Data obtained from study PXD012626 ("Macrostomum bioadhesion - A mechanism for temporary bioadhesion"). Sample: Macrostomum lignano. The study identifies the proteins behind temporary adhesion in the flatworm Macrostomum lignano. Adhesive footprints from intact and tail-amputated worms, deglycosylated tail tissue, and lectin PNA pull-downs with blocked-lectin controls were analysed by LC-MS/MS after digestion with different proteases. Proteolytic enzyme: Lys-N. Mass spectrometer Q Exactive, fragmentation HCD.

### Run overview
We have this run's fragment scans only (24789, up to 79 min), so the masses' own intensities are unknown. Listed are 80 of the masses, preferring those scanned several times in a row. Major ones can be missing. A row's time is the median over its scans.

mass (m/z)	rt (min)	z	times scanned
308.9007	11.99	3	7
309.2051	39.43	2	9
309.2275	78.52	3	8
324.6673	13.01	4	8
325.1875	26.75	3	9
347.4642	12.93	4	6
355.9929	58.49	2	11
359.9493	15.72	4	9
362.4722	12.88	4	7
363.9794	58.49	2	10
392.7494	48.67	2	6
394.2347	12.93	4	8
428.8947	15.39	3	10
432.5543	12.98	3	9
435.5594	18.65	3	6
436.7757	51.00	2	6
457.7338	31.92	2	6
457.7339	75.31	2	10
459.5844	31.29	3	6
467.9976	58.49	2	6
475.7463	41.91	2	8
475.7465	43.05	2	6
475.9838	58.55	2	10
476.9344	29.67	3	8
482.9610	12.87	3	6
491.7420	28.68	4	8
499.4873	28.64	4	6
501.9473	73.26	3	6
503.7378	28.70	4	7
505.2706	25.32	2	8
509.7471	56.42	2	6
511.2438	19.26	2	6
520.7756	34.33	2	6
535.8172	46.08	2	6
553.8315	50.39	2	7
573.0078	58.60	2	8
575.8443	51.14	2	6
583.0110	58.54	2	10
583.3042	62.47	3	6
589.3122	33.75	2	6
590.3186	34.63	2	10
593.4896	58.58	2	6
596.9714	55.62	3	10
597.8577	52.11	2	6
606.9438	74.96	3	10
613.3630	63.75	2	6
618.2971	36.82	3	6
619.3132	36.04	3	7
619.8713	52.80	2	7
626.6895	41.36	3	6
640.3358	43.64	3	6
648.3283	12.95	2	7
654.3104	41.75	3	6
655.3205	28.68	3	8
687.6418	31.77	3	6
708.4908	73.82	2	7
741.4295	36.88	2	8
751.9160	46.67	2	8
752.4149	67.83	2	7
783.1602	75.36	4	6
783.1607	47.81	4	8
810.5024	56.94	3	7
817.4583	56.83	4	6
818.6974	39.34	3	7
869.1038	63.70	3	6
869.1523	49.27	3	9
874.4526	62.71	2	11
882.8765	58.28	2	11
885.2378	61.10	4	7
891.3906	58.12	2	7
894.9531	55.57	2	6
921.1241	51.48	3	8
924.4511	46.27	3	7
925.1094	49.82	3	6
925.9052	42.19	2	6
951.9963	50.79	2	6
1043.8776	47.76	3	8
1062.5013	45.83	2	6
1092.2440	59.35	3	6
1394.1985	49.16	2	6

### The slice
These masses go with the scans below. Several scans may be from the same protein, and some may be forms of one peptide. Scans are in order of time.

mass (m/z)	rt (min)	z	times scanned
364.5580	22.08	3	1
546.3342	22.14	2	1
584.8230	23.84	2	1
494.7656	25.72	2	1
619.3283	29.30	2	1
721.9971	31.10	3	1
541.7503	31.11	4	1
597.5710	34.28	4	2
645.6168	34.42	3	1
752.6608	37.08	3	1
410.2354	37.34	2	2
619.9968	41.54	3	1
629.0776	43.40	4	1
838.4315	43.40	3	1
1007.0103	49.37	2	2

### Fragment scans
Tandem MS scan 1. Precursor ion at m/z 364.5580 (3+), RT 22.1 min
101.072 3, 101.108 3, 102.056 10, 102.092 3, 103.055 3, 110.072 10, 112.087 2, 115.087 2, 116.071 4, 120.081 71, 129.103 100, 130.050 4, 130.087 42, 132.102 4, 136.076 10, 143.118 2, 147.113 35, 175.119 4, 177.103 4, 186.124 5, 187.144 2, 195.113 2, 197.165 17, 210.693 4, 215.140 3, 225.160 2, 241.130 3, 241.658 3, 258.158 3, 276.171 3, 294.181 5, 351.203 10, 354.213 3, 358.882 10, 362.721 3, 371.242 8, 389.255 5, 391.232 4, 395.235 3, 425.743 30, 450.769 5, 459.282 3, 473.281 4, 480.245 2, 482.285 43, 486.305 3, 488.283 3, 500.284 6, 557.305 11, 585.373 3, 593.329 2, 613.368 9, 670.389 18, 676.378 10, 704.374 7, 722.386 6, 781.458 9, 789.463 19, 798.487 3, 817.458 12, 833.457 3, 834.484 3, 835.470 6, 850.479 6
Labelled peaks:
* 147.113 = y1
* 294.181 = y2
* 351.203 = y3
* 480.245 = y4
* 593.329 = y5
* 850.479 = y7
* 425.743 = y7 2+
* 482.285 = y8 2+
* 798.487 = b7
* 473.281 = b8 2+
* 129.103 = y1-H2O
* 130.087 = y1-NH3
* 276.171 = y2-H2O
* 833.457 = y7-NH3
* 225.160 = b2-NH3
* 241.658 = b4-NH3 2+
* 362.721 = b6-NH3 2+
* 781.458 = b7-NH3
* 391.232 = b7-NH3 2+
* 101.108 = a1
* 358.882 = precursor-NH3 3+
* 187.144 = int. IT-CO
* 215.140 = int. IT
* 258.158 = int. TR
* 371.242 = int. ITR
* 500.284 = int. TRIE
* 102.056 = Imm-E
* 112.087 = Imm-R-NH3
* 120.081 = Imm-F
Sequence: KITRIEGFK [0.99]
Source protein: Uncharacterized protein (BOX15_Mlig003433g1, A0A267EUT6)

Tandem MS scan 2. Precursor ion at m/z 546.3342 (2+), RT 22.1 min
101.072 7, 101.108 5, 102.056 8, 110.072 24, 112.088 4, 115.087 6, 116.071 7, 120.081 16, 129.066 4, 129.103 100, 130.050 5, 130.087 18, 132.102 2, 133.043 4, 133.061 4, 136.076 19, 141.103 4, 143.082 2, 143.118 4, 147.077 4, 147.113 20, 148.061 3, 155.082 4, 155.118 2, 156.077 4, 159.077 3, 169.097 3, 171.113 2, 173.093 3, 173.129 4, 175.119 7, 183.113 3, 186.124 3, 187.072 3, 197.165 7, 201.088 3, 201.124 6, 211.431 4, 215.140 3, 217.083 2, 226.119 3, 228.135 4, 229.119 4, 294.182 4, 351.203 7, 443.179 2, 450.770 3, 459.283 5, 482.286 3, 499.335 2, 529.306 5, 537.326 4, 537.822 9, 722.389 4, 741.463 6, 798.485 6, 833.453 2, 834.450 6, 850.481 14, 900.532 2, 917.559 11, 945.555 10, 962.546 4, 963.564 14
Same neutral mass as scan 1, in a different charge state and at about the same time. Recurring here: scan 1's b7, y1, y2, y3, y7 and y8 2+.
Labelled peaks:
* 147.113 = y1
* 294.182 = y2
* 351.203 = y3
* 850.481 = y7
* 963.564 = y8
* 482.286 = y8 2+
* 499.335 = b4
* 741.463 = b6
* 798.485 = b7
* 945.555 = b8
* 129.103 = y1-H2O
* 130.087 = y1-NH3
* 833.453 = y7-NH3
* 101.108 = a1
* 917.559 = a8
* 537.326 = precursor-H2O 2+
* 537.822 = precursor-NH3 2+
* 102.056 = Imm-E
* 112.088 = Imm-R-NH3
* 120.081 = Imm-F
Sequence: KITRIEGFK [0.99]
Source protein: Uncharacterized protein (BOX15_Mlig003433g1, A0A267EUT6)

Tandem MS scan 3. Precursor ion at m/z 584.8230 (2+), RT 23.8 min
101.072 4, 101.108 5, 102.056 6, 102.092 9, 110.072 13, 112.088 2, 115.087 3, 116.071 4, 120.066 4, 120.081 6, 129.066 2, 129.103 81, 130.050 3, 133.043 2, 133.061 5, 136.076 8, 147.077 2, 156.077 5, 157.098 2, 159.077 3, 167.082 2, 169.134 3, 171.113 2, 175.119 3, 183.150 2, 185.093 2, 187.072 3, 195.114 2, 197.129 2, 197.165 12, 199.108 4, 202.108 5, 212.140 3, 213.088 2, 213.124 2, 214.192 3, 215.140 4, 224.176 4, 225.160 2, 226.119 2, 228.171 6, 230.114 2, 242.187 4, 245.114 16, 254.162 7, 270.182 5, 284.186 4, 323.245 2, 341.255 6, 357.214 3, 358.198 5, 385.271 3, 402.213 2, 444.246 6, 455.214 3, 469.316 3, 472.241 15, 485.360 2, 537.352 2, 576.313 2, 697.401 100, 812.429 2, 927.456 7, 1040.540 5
Labelled peaks:
* 133.061 = y2
* 444.246 = y5
* 697.401 = y7
* 812.429 = y8
* 927.456 = y9
* 1040.540 = y10
* 242.187 = b2
* 357.214 = b3
* 472.241 = b4
* 224.176 = b2-H2O
* 225.160 = b2-NH3
* 455.214 = b4-NH3
* 101.108 = a1
* 214.192 = a2
* 576.313 = precursor-NH3 2+
* 112.088 = Imm-R-NH3
Sequence: KIDDPRPTIGG [0.99]
Source protein: Uncharacterized protein (BOX15_Mlig003433g1, A0A267EUT6)

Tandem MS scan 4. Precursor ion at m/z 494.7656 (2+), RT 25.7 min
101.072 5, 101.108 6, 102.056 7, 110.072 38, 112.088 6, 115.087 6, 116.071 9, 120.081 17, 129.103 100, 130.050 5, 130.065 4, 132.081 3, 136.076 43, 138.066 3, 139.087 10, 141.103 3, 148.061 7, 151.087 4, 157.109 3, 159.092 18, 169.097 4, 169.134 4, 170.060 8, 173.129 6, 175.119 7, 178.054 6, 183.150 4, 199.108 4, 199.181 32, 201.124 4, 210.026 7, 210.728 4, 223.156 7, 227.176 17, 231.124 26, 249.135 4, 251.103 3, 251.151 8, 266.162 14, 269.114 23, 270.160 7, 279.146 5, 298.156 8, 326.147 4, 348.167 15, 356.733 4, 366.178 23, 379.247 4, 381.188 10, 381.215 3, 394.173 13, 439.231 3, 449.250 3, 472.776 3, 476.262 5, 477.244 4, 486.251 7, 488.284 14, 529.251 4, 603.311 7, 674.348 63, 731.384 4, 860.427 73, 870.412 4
Labelled peaks:
* 148.061 = y1
* 488.284 = y4
* 603.311 = y5
* 674.348 = y6
* 860.427 = y7
* 130.050 = y1-H2O
* 298.156 = b2-NH3
* 101.108 = a1
* 486.251 = precursor-NH3 2+
* 529.251 = int. WADR
* 102.056 = Imm-E
* 112.088 = Imm-R-NH3
* 159.092 = Imm-W
Sequence: KWADRLAE [0.98]
Source protein: Uncharacterized protein (BOX15_Mlig003433g1, A0A267EUT6)

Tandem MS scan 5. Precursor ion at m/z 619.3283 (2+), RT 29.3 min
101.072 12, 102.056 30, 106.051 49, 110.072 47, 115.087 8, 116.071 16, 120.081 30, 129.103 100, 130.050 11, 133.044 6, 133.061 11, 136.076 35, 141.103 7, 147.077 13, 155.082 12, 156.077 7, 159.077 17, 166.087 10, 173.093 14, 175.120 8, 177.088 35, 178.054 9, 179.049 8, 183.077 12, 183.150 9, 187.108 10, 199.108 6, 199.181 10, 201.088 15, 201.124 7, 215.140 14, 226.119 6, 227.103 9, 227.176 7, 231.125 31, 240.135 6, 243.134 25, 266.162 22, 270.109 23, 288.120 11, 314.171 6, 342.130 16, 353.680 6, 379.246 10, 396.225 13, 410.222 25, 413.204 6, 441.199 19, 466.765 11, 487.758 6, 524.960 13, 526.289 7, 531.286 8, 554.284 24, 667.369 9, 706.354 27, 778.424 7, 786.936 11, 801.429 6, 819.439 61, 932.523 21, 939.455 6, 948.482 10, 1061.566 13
Labelled peaks:
* 106.051 = y1
* 177.088 = y2
* 266.162 = b2
* 706.354 = b6
* 353.680 = b6 2+
* 819.439 = b7
* 410.222 = b7 2+
* 932.523 = b8
* 466.765 = b8 2+
* 1061.566 = b9
* 531.286 = b9 2+
* 159.077 = y2-H2O
* 288.120 = y3-H2O
* 801.429 = b7-H2O
* 314.171 = int. IEA
* 342.130 = int. PED
* 441.199 = int. PEDV
* 554.284 = int. PEDVL
* 667.369 = int. PEDVLI
* 102.056 = Imm-E
* 110.072 = Imm-H
Sequence: KHPEDVLIEAS [0.95]
Source protein: Uncharacterized protein (BOX15_Mlig003433g1, A0A267EUT6)

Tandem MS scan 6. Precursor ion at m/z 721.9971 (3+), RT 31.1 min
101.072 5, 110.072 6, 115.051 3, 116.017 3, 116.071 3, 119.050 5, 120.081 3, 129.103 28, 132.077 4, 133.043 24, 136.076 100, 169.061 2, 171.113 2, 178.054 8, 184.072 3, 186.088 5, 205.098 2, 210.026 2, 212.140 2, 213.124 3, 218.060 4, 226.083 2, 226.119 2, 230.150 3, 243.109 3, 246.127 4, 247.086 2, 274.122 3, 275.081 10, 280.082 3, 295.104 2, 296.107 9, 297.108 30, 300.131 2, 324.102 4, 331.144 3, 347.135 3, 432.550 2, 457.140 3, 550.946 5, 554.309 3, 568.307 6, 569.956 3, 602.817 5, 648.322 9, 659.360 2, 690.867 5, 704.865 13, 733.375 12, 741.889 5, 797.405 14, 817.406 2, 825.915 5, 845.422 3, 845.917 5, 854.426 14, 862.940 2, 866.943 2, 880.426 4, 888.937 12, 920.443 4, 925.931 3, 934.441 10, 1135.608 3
Labelled peaks:
* 297.108 = y2
* 457.140 = y3
* 230.150 = b2
* 1135.608 = b10
* 568.307 = b10 2+
* 648.322 = b11 2+
* 704.865 = b12 2+
* 733.375 = b13 2+
* 797.405 = b14 2+
* 825.915 = b15 2+
* 854.426 = b16 2+
* 934.441 = b17 2+
* 212.140 = b2-H2O
* 213.124 = b2-NH3
* 171.113 = b3-NH3 2+
* 817.406 = b15-NH3 2+
* 845.422 = b16-H2O 2+
* 845.917 = b16-NH3 2+
* 925.931 = b17-NH3 2+
* 115.051 = int. GG
* 186.088 = int. GQ
* 218.060 = int. C(+57.02)G
* 243.109 = int. GQG
* 246.127 = int. IC(+57.02)-CO
* 274.122 = int. IC(+57.02)
* 275.081 = int. GGC(+57.02)
* 296.107 = int. C(+57.02)Y-CO
* 300.131 = int. GQGG
* 324.102 = int. C(+57.02)Y
* 331.144 = int. C(+57.02)GI
* 101.072 = Imm-Q
* 120.081 = Imm-F
* 133.043 = Imm-C(cam)
* 136.076 = Imm-Y
Sequence: KTKSGRFC(+57.02)GIC(+57.02)LGQGGC(+57.02)YD [0.99]
Source protein: Uncharacterized protein (BOX15_Mlig020725g2, A0A267DK92)

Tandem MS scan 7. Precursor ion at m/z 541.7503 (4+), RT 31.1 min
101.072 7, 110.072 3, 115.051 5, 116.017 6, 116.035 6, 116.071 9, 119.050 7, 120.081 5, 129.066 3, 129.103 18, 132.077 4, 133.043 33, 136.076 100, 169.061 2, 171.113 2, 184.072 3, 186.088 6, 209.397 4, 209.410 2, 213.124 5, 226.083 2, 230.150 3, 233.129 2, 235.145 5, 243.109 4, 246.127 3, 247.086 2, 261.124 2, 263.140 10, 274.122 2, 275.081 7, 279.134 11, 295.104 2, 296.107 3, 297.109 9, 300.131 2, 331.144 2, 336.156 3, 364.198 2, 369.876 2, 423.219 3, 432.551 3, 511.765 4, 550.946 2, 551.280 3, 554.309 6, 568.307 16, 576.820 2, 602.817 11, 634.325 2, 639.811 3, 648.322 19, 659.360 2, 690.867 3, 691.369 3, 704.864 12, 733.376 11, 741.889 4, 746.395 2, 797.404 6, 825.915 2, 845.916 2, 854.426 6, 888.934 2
The same neutral mass as scan 6, in a different charge state and at about the same time. The peaks in common include scan 6's b10 2+, b11 2+, b12 2+, b13 2+, b14 2+, b15 2+, b16 2+ and y2.
Labelled peaks:
* 297.109 = y2
* 230.150 = b2
* 511.765 = b9 2+
* 568.307 = b10 2+
* 648.322 = b11 2+
* 432.551 = b11 3+
* 704.864 = b12 2+
* 733.376 = b13 2+
* 797.404 = b14 2+
* 825.915 = b15 2+
* 550.946 = b15 3+
* 854.426 = b16 2+
* 116.035 = y1-H2O
* 213.124 = b2-NH3
* 171.113 = b3-NH3 2+
* 639.811 = b11-NH3 2+
* 845.916 = b16-NH3 2+
* 115.051 = int. GG
* 186.088 = int. GQ
* 243.109 = int. GQG
* 246.127 = int. IC(+57.02)-CO
* 274.122 = int. IC(+57.02)
* 275.081 = int. GGC(+57.02)
* 300.131 = int. GQGG
* 331.144 = int. C(+57.02)GI
* 101.072 = Imm-Q
* 120.081 = Imm-F
* 133.043 = Imm-C(cam)
* 136.076 = Imm-Y
* 551.280 = b15 3+ 13C
Sequence: KTKSGRFC(+57.02)GIC(+57.02)LGQGGC(+57.02)YD [0.99]
Source protein: Uncharacterized protein (BOX15_Mlig020725g2, A0A267DK92)

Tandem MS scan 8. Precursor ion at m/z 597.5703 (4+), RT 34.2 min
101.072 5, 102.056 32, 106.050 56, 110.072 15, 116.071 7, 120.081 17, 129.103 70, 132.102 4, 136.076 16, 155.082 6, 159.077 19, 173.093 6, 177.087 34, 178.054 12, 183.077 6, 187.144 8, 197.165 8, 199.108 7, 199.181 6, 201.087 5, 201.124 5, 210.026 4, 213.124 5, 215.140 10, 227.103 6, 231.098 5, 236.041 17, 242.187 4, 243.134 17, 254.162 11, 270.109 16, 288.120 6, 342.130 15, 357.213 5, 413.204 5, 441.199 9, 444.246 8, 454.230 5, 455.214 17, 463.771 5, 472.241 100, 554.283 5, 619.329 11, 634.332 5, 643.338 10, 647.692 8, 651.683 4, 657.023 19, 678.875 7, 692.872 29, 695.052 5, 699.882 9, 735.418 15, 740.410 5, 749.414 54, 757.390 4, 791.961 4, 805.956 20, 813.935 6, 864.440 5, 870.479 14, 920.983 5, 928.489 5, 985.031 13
Compared with scan 5, this peptide measures about 1149.61 Da heavier. The peaks in common include scan 5's y1 and y2. Moved by the same mass, divided by the ion's charge: scan 5's b6 2+ to 928.489 (b17 2+ here), b7 2+ to 985.031 (b18 2+ here).
Labelled peaks:
* 106.050 = y1
* 177.087 = y2
* 619.329 = y11 2+
* 242.187 = b2
* 357.213 = b3
* 472.241 = b4
* 928.489 = b17 2+
* 985.031 = b18 2+
* 657.023 = b18 3+
* 159.077 = y2-H2O
* 288.120 = y3-H2O
* 454.230 = b4-H2O
* 455.214 = b4-NH3
* 699.882 = b13-NH3 2+
* 444.246 = a4
* 342.130 = int. PED
* 441.199 = int. IDDP
* 554.283 = int. PEDVL
* 102.056 = Imm-E
* 110.072 = Imm-H
Sequence: KIDDPRPTIGGKHPEDVLIEAS [0.90]
Source protein: Uncharacterized protein (BOX15_Mlig003433g1, A0A267EUT6)

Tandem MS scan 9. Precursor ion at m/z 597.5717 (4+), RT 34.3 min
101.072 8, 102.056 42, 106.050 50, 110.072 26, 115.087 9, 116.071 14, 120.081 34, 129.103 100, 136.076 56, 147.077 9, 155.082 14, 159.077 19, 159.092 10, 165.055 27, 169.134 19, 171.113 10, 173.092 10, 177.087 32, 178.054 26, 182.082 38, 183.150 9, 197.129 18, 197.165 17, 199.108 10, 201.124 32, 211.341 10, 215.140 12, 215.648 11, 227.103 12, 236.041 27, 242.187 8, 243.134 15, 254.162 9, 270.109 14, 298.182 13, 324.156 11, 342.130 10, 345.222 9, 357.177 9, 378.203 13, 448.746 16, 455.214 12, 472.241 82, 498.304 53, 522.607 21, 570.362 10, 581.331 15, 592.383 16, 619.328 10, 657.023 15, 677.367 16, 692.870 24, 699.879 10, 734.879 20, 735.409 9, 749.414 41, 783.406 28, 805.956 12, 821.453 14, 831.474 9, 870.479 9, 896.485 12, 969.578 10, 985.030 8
Same precursor as scan 8 and at about the same time. Recurring here: that scan's b2, b4, b18 2+, b18 3+, y1, y2 and y11 2+.
Labelled peaks:
* 106.050 = y1
* 177.087 = y2
* 619.328 = y11 2+
* 783.406 = y15 2+
* 522.607 = y15 3+
* 242.187 = b2
* 472.241 = b4
* 985.030 = b18 2+
* 657.023 = b18 3+
* 159.077 = y2-H2O
* 455.214 = b4-NH3
* 699.879 = b13-NH3 2+
* 342.130 = int. PED
* 102.056 = Imm-E
* 110.072 = Imm-H
Sequence: KIDDPRPTIGGKHPEDVLIEAS [0.90]
Source protein: Uncharacterized protein (BOX15_Mlig003433g1, A0A267EUT6)

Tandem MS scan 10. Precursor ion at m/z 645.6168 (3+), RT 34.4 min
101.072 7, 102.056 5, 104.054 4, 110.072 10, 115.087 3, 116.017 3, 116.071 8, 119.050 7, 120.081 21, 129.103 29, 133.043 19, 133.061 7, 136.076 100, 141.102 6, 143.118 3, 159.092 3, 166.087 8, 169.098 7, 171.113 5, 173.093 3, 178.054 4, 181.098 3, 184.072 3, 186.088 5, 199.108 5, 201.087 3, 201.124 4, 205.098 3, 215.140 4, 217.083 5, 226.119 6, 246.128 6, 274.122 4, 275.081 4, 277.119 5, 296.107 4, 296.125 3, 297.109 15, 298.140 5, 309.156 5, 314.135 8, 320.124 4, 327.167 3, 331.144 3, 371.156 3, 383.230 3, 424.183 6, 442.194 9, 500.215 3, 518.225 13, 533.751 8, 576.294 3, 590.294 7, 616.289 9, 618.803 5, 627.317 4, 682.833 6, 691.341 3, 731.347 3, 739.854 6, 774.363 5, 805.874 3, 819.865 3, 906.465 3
Relative to scan 6, this peptide measures about 229.14 Da lighter. Shared peaks include that scan's y2. Shifted by that mass, divided by the ion's charge: that scan's b10 to 906.465 (b8 here), b11 2+ to 533.751 (b9 2+ here), b12 2+ to 590.294 (b10 2+ here), b13 2+ to 618.803 (b11 2+ here), b14 2+ to 682.833 (b12 2+ here).
Labelled peaks:
* 297.109 = y2
* 906.465 = b8
* 533.751 = b9 2+
* 590.294 = b10 2+
* 618.803 = b11 2+
* 682.833 = b12 2+
* 739.854 = b14 2+
* 819.865 = b15 2+
* 199.108 = b2-NH3
* 731.347 = b14-NH3 2+
* 275.081 = int. GGC(+57.02)
* 331.144 = int. C(+57.02)GI
* 101.072 = Imm-Q
* 120.081 = Imm-F
* 133.043 = Imm-C(cam)
* 136.076 = Imm-Y
Sequence: KSGRFC(+57.02)GIC(+57.02)LGQGGC(+57.02)YD [0.90]
Source protein: Uncharacterized protein (BOX15_Mlig020725g2, A0A267DK92)

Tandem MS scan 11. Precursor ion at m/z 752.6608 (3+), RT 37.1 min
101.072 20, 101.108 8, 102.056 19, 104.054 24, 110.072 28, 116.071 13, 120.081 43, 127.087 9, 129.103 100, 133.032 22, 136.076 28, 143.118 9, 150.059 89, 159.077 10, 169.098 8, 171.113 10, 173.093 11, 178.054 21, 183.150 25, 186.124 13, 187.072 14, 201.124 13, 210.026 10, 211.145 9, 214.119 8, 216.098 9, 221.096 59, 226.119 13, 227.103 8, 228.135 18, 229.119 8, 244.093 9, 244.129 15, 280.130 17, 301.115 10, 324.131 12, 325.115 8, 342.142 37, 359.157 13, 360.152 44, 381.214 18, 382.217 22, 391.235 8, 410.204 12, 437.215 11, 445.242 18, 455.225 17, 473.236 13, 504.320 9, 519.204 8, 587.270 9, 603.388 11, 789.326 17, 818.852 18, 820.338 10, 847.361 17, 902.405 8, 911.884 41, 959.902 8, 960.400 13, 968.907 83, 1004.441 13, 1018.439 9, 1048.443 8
Labelled peaks:
* 150.059 = y1
* 221.096 = y2
* 244.129 = b2
* 359.157 = b3
* 587.270 = b5
* 789.326 = b7
* 902.405 = b8
* 818.852 = b14 2+
* 847.361 = b15 2+
* 911.884 = b16 2+
* 968.907 = b17 2+
* 1018.439 = b18 2+
* 226.119 = b2-H2O
* 227.103 = b2-NH3
* 959.902 = b17-H2O 2+
* 960.400 = b17-NH3 2+
* 101.108 = a1
* 301.115 = int. GEN
* 102.056 = Imm-E
* 104.054 = Imm-M
Sequence: KDDVESDLAC(+57.02)RSEMGENVAM [0.99]
Source protein: Uncharacterized protein (BOX15_Mlig003433g1, A0A267EUT6)

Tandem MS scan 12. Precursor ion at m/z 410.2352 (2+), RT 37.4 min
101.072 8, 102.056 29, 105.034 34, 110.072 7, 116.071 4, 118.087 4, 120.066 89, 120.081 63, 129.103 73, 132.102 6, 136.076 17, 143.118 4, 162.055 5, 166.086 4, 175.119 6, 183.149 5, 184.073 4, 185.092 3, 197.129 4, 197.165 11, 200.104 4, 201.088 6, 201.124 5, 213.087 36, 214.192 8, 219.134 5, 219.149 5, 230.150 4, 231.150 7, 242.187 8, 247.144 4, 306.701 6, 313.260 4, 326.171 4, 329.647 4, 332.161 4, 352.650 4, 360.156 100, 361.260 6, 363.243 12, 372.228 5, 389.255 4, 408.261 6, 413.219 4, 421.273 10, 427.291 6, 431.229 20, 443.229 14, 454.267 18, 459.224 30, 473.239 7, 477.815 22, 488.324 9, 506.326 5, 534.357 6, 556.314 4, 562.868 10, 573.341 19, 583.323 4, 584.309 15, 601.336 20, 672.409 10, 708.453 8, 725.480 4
Labelled peaks:
* 120.066 = y1
* 219.134 = y2
* 242.187 = b2
* 454.267 = b4
* 601.336 = b5
* 102.056 = y1-H2O
* 201.124 = y2-H2O
* 583.323 = b5-H2O
* 584.309 = b5-NH3
* 214.192 = a2
* 573.341 = a5
* 326.171 = int. LPD
* 360.156 = int. PDF
* 459.224 = int. PDFV
* 473.239 = int. LPDF
* 120.081 = Imm-F
Sequence: KLPDFVT [0.98]
Source protein: Uncharacterized protein (BOX15_Mlig003433g1, A0A267EUT6)

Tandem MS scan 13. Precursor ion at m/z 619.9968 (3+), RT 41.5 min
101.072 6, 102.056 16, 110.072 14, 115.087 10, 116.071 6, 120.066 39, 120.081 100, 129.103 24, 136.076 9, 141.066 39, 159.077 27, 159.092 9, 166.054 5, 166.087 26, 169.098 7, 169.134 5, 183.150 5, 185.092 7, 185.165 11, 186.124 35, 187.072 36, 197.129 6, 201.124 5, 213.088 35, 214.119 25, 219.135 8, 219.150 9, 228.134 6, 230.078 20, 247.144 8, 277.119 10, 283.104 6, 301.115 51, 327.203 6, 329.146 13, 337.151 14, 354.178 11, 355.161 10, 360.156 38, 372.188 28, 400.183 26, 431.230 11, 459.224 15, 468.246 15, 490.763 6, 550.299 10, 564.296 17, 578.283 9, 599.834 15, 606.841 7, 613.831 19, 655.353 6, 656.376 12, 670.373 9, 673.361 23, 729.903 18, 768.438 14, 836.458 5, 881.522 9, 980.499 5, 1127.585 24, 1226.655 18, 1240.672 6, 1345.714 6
Labelled peaks:
* 120.066 = y1
* 219.135 = y2
* 578.283 = y5
* 1345.714 = y12
* 673.361 = y12 2+
* 729.903 = y13 2+
* 836.458 = y15 2+
* 187.072 = b2
* 301.115 = b3
* 400.183 = b4
* 102.056 = y1-H2O
* 201.124 = y2-H2O
* 283.104 = b3-H2O
* 159.077 = a2
* 372.188 = a4
* 327.203 = int. NVL
* 329.146 = int. DNV
* 360.156 = int. PDF
* 459.224 = int. PDFV
* 655.353 = int. PTRDGK
* 120.081 = Imm-F
Sequence: ADNVLPTRDGKLPDFVT [0.90]
Source protein: Uncharacterized protein (BOX15_Mlig003433g1, A0A267EUT6)

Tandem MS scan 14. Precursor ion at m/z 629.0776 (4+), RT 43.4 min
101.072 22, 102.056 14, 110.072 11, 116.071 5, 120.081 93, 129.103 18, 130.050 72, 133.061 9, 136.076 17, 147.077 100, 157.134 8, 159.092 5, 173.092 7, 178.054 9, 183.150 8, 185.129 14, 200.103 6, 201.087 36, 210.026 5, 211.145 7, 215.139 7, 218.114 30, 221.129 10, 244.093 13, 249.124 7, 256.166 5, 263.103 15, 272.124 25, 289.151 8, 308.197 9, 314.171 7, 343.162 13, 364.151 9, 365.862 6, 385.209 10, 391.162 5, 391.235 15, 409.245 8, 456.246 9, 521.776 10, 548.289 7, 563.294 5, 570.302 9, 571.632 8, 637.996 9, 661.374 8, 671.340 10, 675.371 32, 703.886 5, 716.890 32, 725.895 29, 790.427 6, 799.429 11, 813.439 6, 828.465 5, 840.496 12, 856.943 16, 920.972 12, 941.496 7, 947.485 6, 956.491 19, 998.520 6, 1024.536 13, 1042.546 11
Labelled peaks:
* 147.077 = y1
* 218.114 = y2
* 289.151 = y3
* 563.294 = b4
* 813.439 = b6
* 941.496 = b7
* 1042.546 = b8
* 521.776 = b8 2+
* 570.302 = b9 2+
* 675.371 = b11 2+
* 725.895 = b12 2+
* 799.429 = b13 2+
* 856.943 = b14 2+
* 571.632 = b14 3+
* 920.972 = b15 2+
* 956.491 = b16 2+
* 637.996 = b16 3+
* 130.050 = y1-NH3
* 200.103 = y2-H2O
* 201.087 = y2-NH3
* 272.124 = y3-NH3
* 1024.536 = b8-H2O
* 716.890 = b12-H2O 2+
* 790.427 = b13-H2O 2+
* 947.485 = b16-H2O 2+
* 157.134 = int. AL-CO
* 183.150 = int. PL-CO
* 185.129 = int. AL
* 211.145 = int. PL
* 215.139 = int. LT
* 221.129 = int. TF-CO
* 244.093 = int. DQ
* 249.124 = int. TF
* 256.166 = int. ALA
* 263.103 = int. FD
* 308.197 = int. PPL
* 314.171 = int. LAE
* 343.162 = int. AEAA
* 364.151 = int. TFD
* 385.209 = int. ALAE
* 391.162 = int. FDQ
* 409.245 = int. TPPL
* 671.340 = int. PPLTFD
* 101.072 = Imm-Q
* 102.056 = Imm-E
* 110.072 = Imm-H
* 120.081 = Imm-F
* 136.076 = Imm-Y
Sequence: KYRDLHQTPPLTFDQALAEAAQ [0.99]
Source protein: Uncharacterized protein (BOX15_Mlig003433g1, A0A267EUT6)

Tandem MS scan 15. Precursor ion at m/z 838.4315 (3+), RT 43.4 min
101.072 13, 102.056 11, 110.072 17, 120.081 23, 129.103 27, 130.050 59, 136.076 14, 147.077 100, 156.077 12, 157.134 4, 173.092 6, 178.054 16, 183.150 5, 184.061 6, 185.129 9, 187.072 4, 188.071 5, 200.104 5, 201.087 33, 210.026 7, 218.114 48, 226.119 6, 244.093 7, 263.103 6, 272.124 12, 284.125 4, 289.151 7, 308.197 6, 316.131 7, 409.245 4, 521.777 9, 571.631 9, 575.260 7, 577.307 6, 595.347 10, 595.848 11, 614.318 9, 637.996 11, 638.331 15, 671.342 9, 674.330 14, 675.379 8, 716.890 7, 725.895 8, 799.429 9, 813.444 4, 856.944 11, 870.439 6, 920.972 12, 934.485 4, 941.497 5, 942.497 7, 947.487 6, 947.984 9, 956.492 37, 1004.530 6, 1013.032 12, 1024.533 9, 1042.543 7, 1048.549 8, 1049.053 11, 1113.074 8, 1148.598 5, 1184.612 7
The same neutral mass as scan 14, at another charge and at about the same time. Shared peaks include that scan's b12 2+, b13 2+, b14 2+, b15 2+, b16 2+, y1, y2 and y3.
Labelled peaks:
* 147.077 = y1
* 218.114 = y2
* 289.151 = y3
* 813.444 = b6
* 941.497 = b7
* 1042.543 = b8
* 521.777 = b8 2+
* 725.895 = b12 2+
* 799.429 = b13 2+
* 856.944 = b14 2+
* 920.972 = b15 2+
* 956.492 = b16 2+
* 1013.032 = b17 2+
* 1048.549 = b18 2+
* 1113.074 = b19 2+
* 1148.598 = b20 2+
* 130.050 = y1-NH3
* 200.104 = y2-H2O
* 201.087 = y2-NH3
* 272.124 = y3-NH3
* 1024.533 = b8-H2O
* 716.890 = b12-H2O 2+
* 947.487 = b16-H2O 2+
* 947.984 = b16-NH3 2+
* 157.134 = int. AL-CO
* 185.129 = int. AL
* 244.093 = int. DQ
* 263.103 = int. FD
* 308.197 = int. PPL
* 409.245 = int. TPPL
* 671.342 = int. PPLTFD
* 101.072 = Imm-Q
* 102.056 = Imm-E
* 110.072 = Imm-H
* 120.081 = Imm-F
* 136.076 = Imm-Y
* 1049.053 = b18 2+ 13C
Sequence: KYRDLHQTPPLTFDQALAEAAQ [0.99]
Source protein: Uncharacterized protein (BOX15_Mlig003433g1, A0A267EUT6)

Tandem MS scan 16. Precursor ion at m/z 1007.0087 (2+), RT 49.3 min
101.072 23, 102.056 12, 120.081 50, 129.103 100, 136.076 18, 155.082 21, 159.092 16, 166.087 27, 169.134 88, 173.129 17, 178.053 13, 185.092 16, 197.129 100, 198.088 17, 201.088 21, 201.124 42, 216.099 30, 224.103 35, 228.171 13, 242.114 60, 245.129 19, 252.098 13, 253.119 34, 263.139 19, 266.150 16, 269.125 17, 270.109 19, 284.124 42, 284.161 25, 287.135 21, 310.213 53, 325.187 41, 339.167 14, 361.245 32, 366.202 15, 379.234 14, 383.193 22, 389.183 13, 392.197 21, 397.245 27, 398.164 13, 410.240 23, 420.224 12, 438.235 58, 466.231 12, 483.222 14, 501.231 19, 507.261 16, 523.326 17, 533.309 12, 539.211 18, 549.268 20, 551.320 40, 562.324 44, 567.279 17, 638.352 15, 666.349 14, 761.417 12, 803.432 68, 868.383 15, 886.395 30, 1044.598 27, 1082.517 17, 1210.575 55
Labelled peaks:
* 166.087 = y1
* 253.119 = y2
* 366.202 = y3
* 562.324 = y5
* 803.432 = y8
* 886.395 = b8
* 1082.517 = b10
* 1210.575 = b11
* 389.183 = b3-H2O
* 868.383 = b8-H2O
* 483.222 = b9-H2O 2+
* 224.103 = int. PGS-H2O
* 242.114 = int. PGS
* 266.150 = int. SPV-H2O
* 284.161 = int. SPV
* 310.213 = int. PVL
* 325.187 = int. PVQ
* 339.167 = int. PGSP
* 397.245 = int. SPVL
* 438.235 = int. PGSPV
* 551.320 = int. PGSPVL
* 101.072 = Imm-Q
* 120.081 = Imm-F
* 136.076 = Imm-Y
Sequence: KYDFSGSTPVQPGSPVLSF [0.90]
Source protein: Uncharacterized protein (BOX15_Mlig003433g1, A0A267EUT6)

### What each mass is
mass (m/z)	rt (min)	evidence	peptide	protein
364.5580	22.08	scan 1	KITRIEGFK	Uncharacterized protein (A0A267EUT6)
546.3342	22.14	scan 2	KITRIEGFK	Uncharacterized protein (A0A267EUT6)
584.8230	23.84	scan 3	KIDDPRPTIGG	Uncharacterized protein (A0A267EUT6)
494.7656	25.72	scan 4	KWADRLAE	Uncharacterized protein (A0A267EUT6)
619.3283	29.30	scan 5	KHPEDVLIEAS	Uncharacterized protein (A0A267EUT6)
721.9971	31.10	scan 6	KTKSGRFC(+57.02)GIC(+57.02)LGQGGC(+57.02)YD	Uncharacterized protein (A0A267DK92)
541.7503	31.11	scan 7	KTKSGRFC(+57.02)GIC(+57.02)LGQGGC(+57.02)YD	Uncharacterized protein (A0A267DK92)
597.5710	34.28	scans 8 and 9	KIDDPRPTIGGKHPEDVLIEAS	Uncharacterized protein (A0A267EUT6)
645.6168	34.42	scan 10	KSGRFC(+57.02)GIC(+57.02)LGQGGC(+57.02)YD	Uncharacterized protein (A0A267DK92)
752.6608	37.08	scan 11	KDDVESDLAC(+57.02)RSEMGENVAM	Uncharacterized protein (A0A267EUT6)
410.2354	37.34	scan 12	KLPDFVT	Uncharacterized protein (A0A267EUT6)
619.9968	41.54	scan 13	ADNVLPTRDGKLPDFVT	Uncharacterized protein (A0A267EUT6)
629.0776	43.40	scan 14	KYRDLHQTPPLTFDQALAEAAQ	Uncharacterized protein (A0A267EUT6)
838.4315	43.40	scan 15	KYRDLHQTPPLTFDQALAEAAQ	Uncharacterized protein (A0A267EUT6)
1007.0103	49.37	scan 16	KYDFSGSTPVQPGSPVLSF	Uncharacterized protein (A0A267EUT6)

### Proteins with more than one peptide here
- Scans 1, 2, 3, 4, 5, 8, 9, 11, 12, 13, 14, 15 and 16: 10 peptides of Uncharacterized protein (BOX15_Mlig003433g1, A0A267EUT6). These scans cover residues 14-63, 87-105, 145-161 and 174-204 of its 235 residues.
- Scans 6, 7 and 10: 2 peptides of Uncharacterized protein (BOX15_Mlig020725g2, A0A267DK92). These scans cover residues 64-82 of its 82 residues.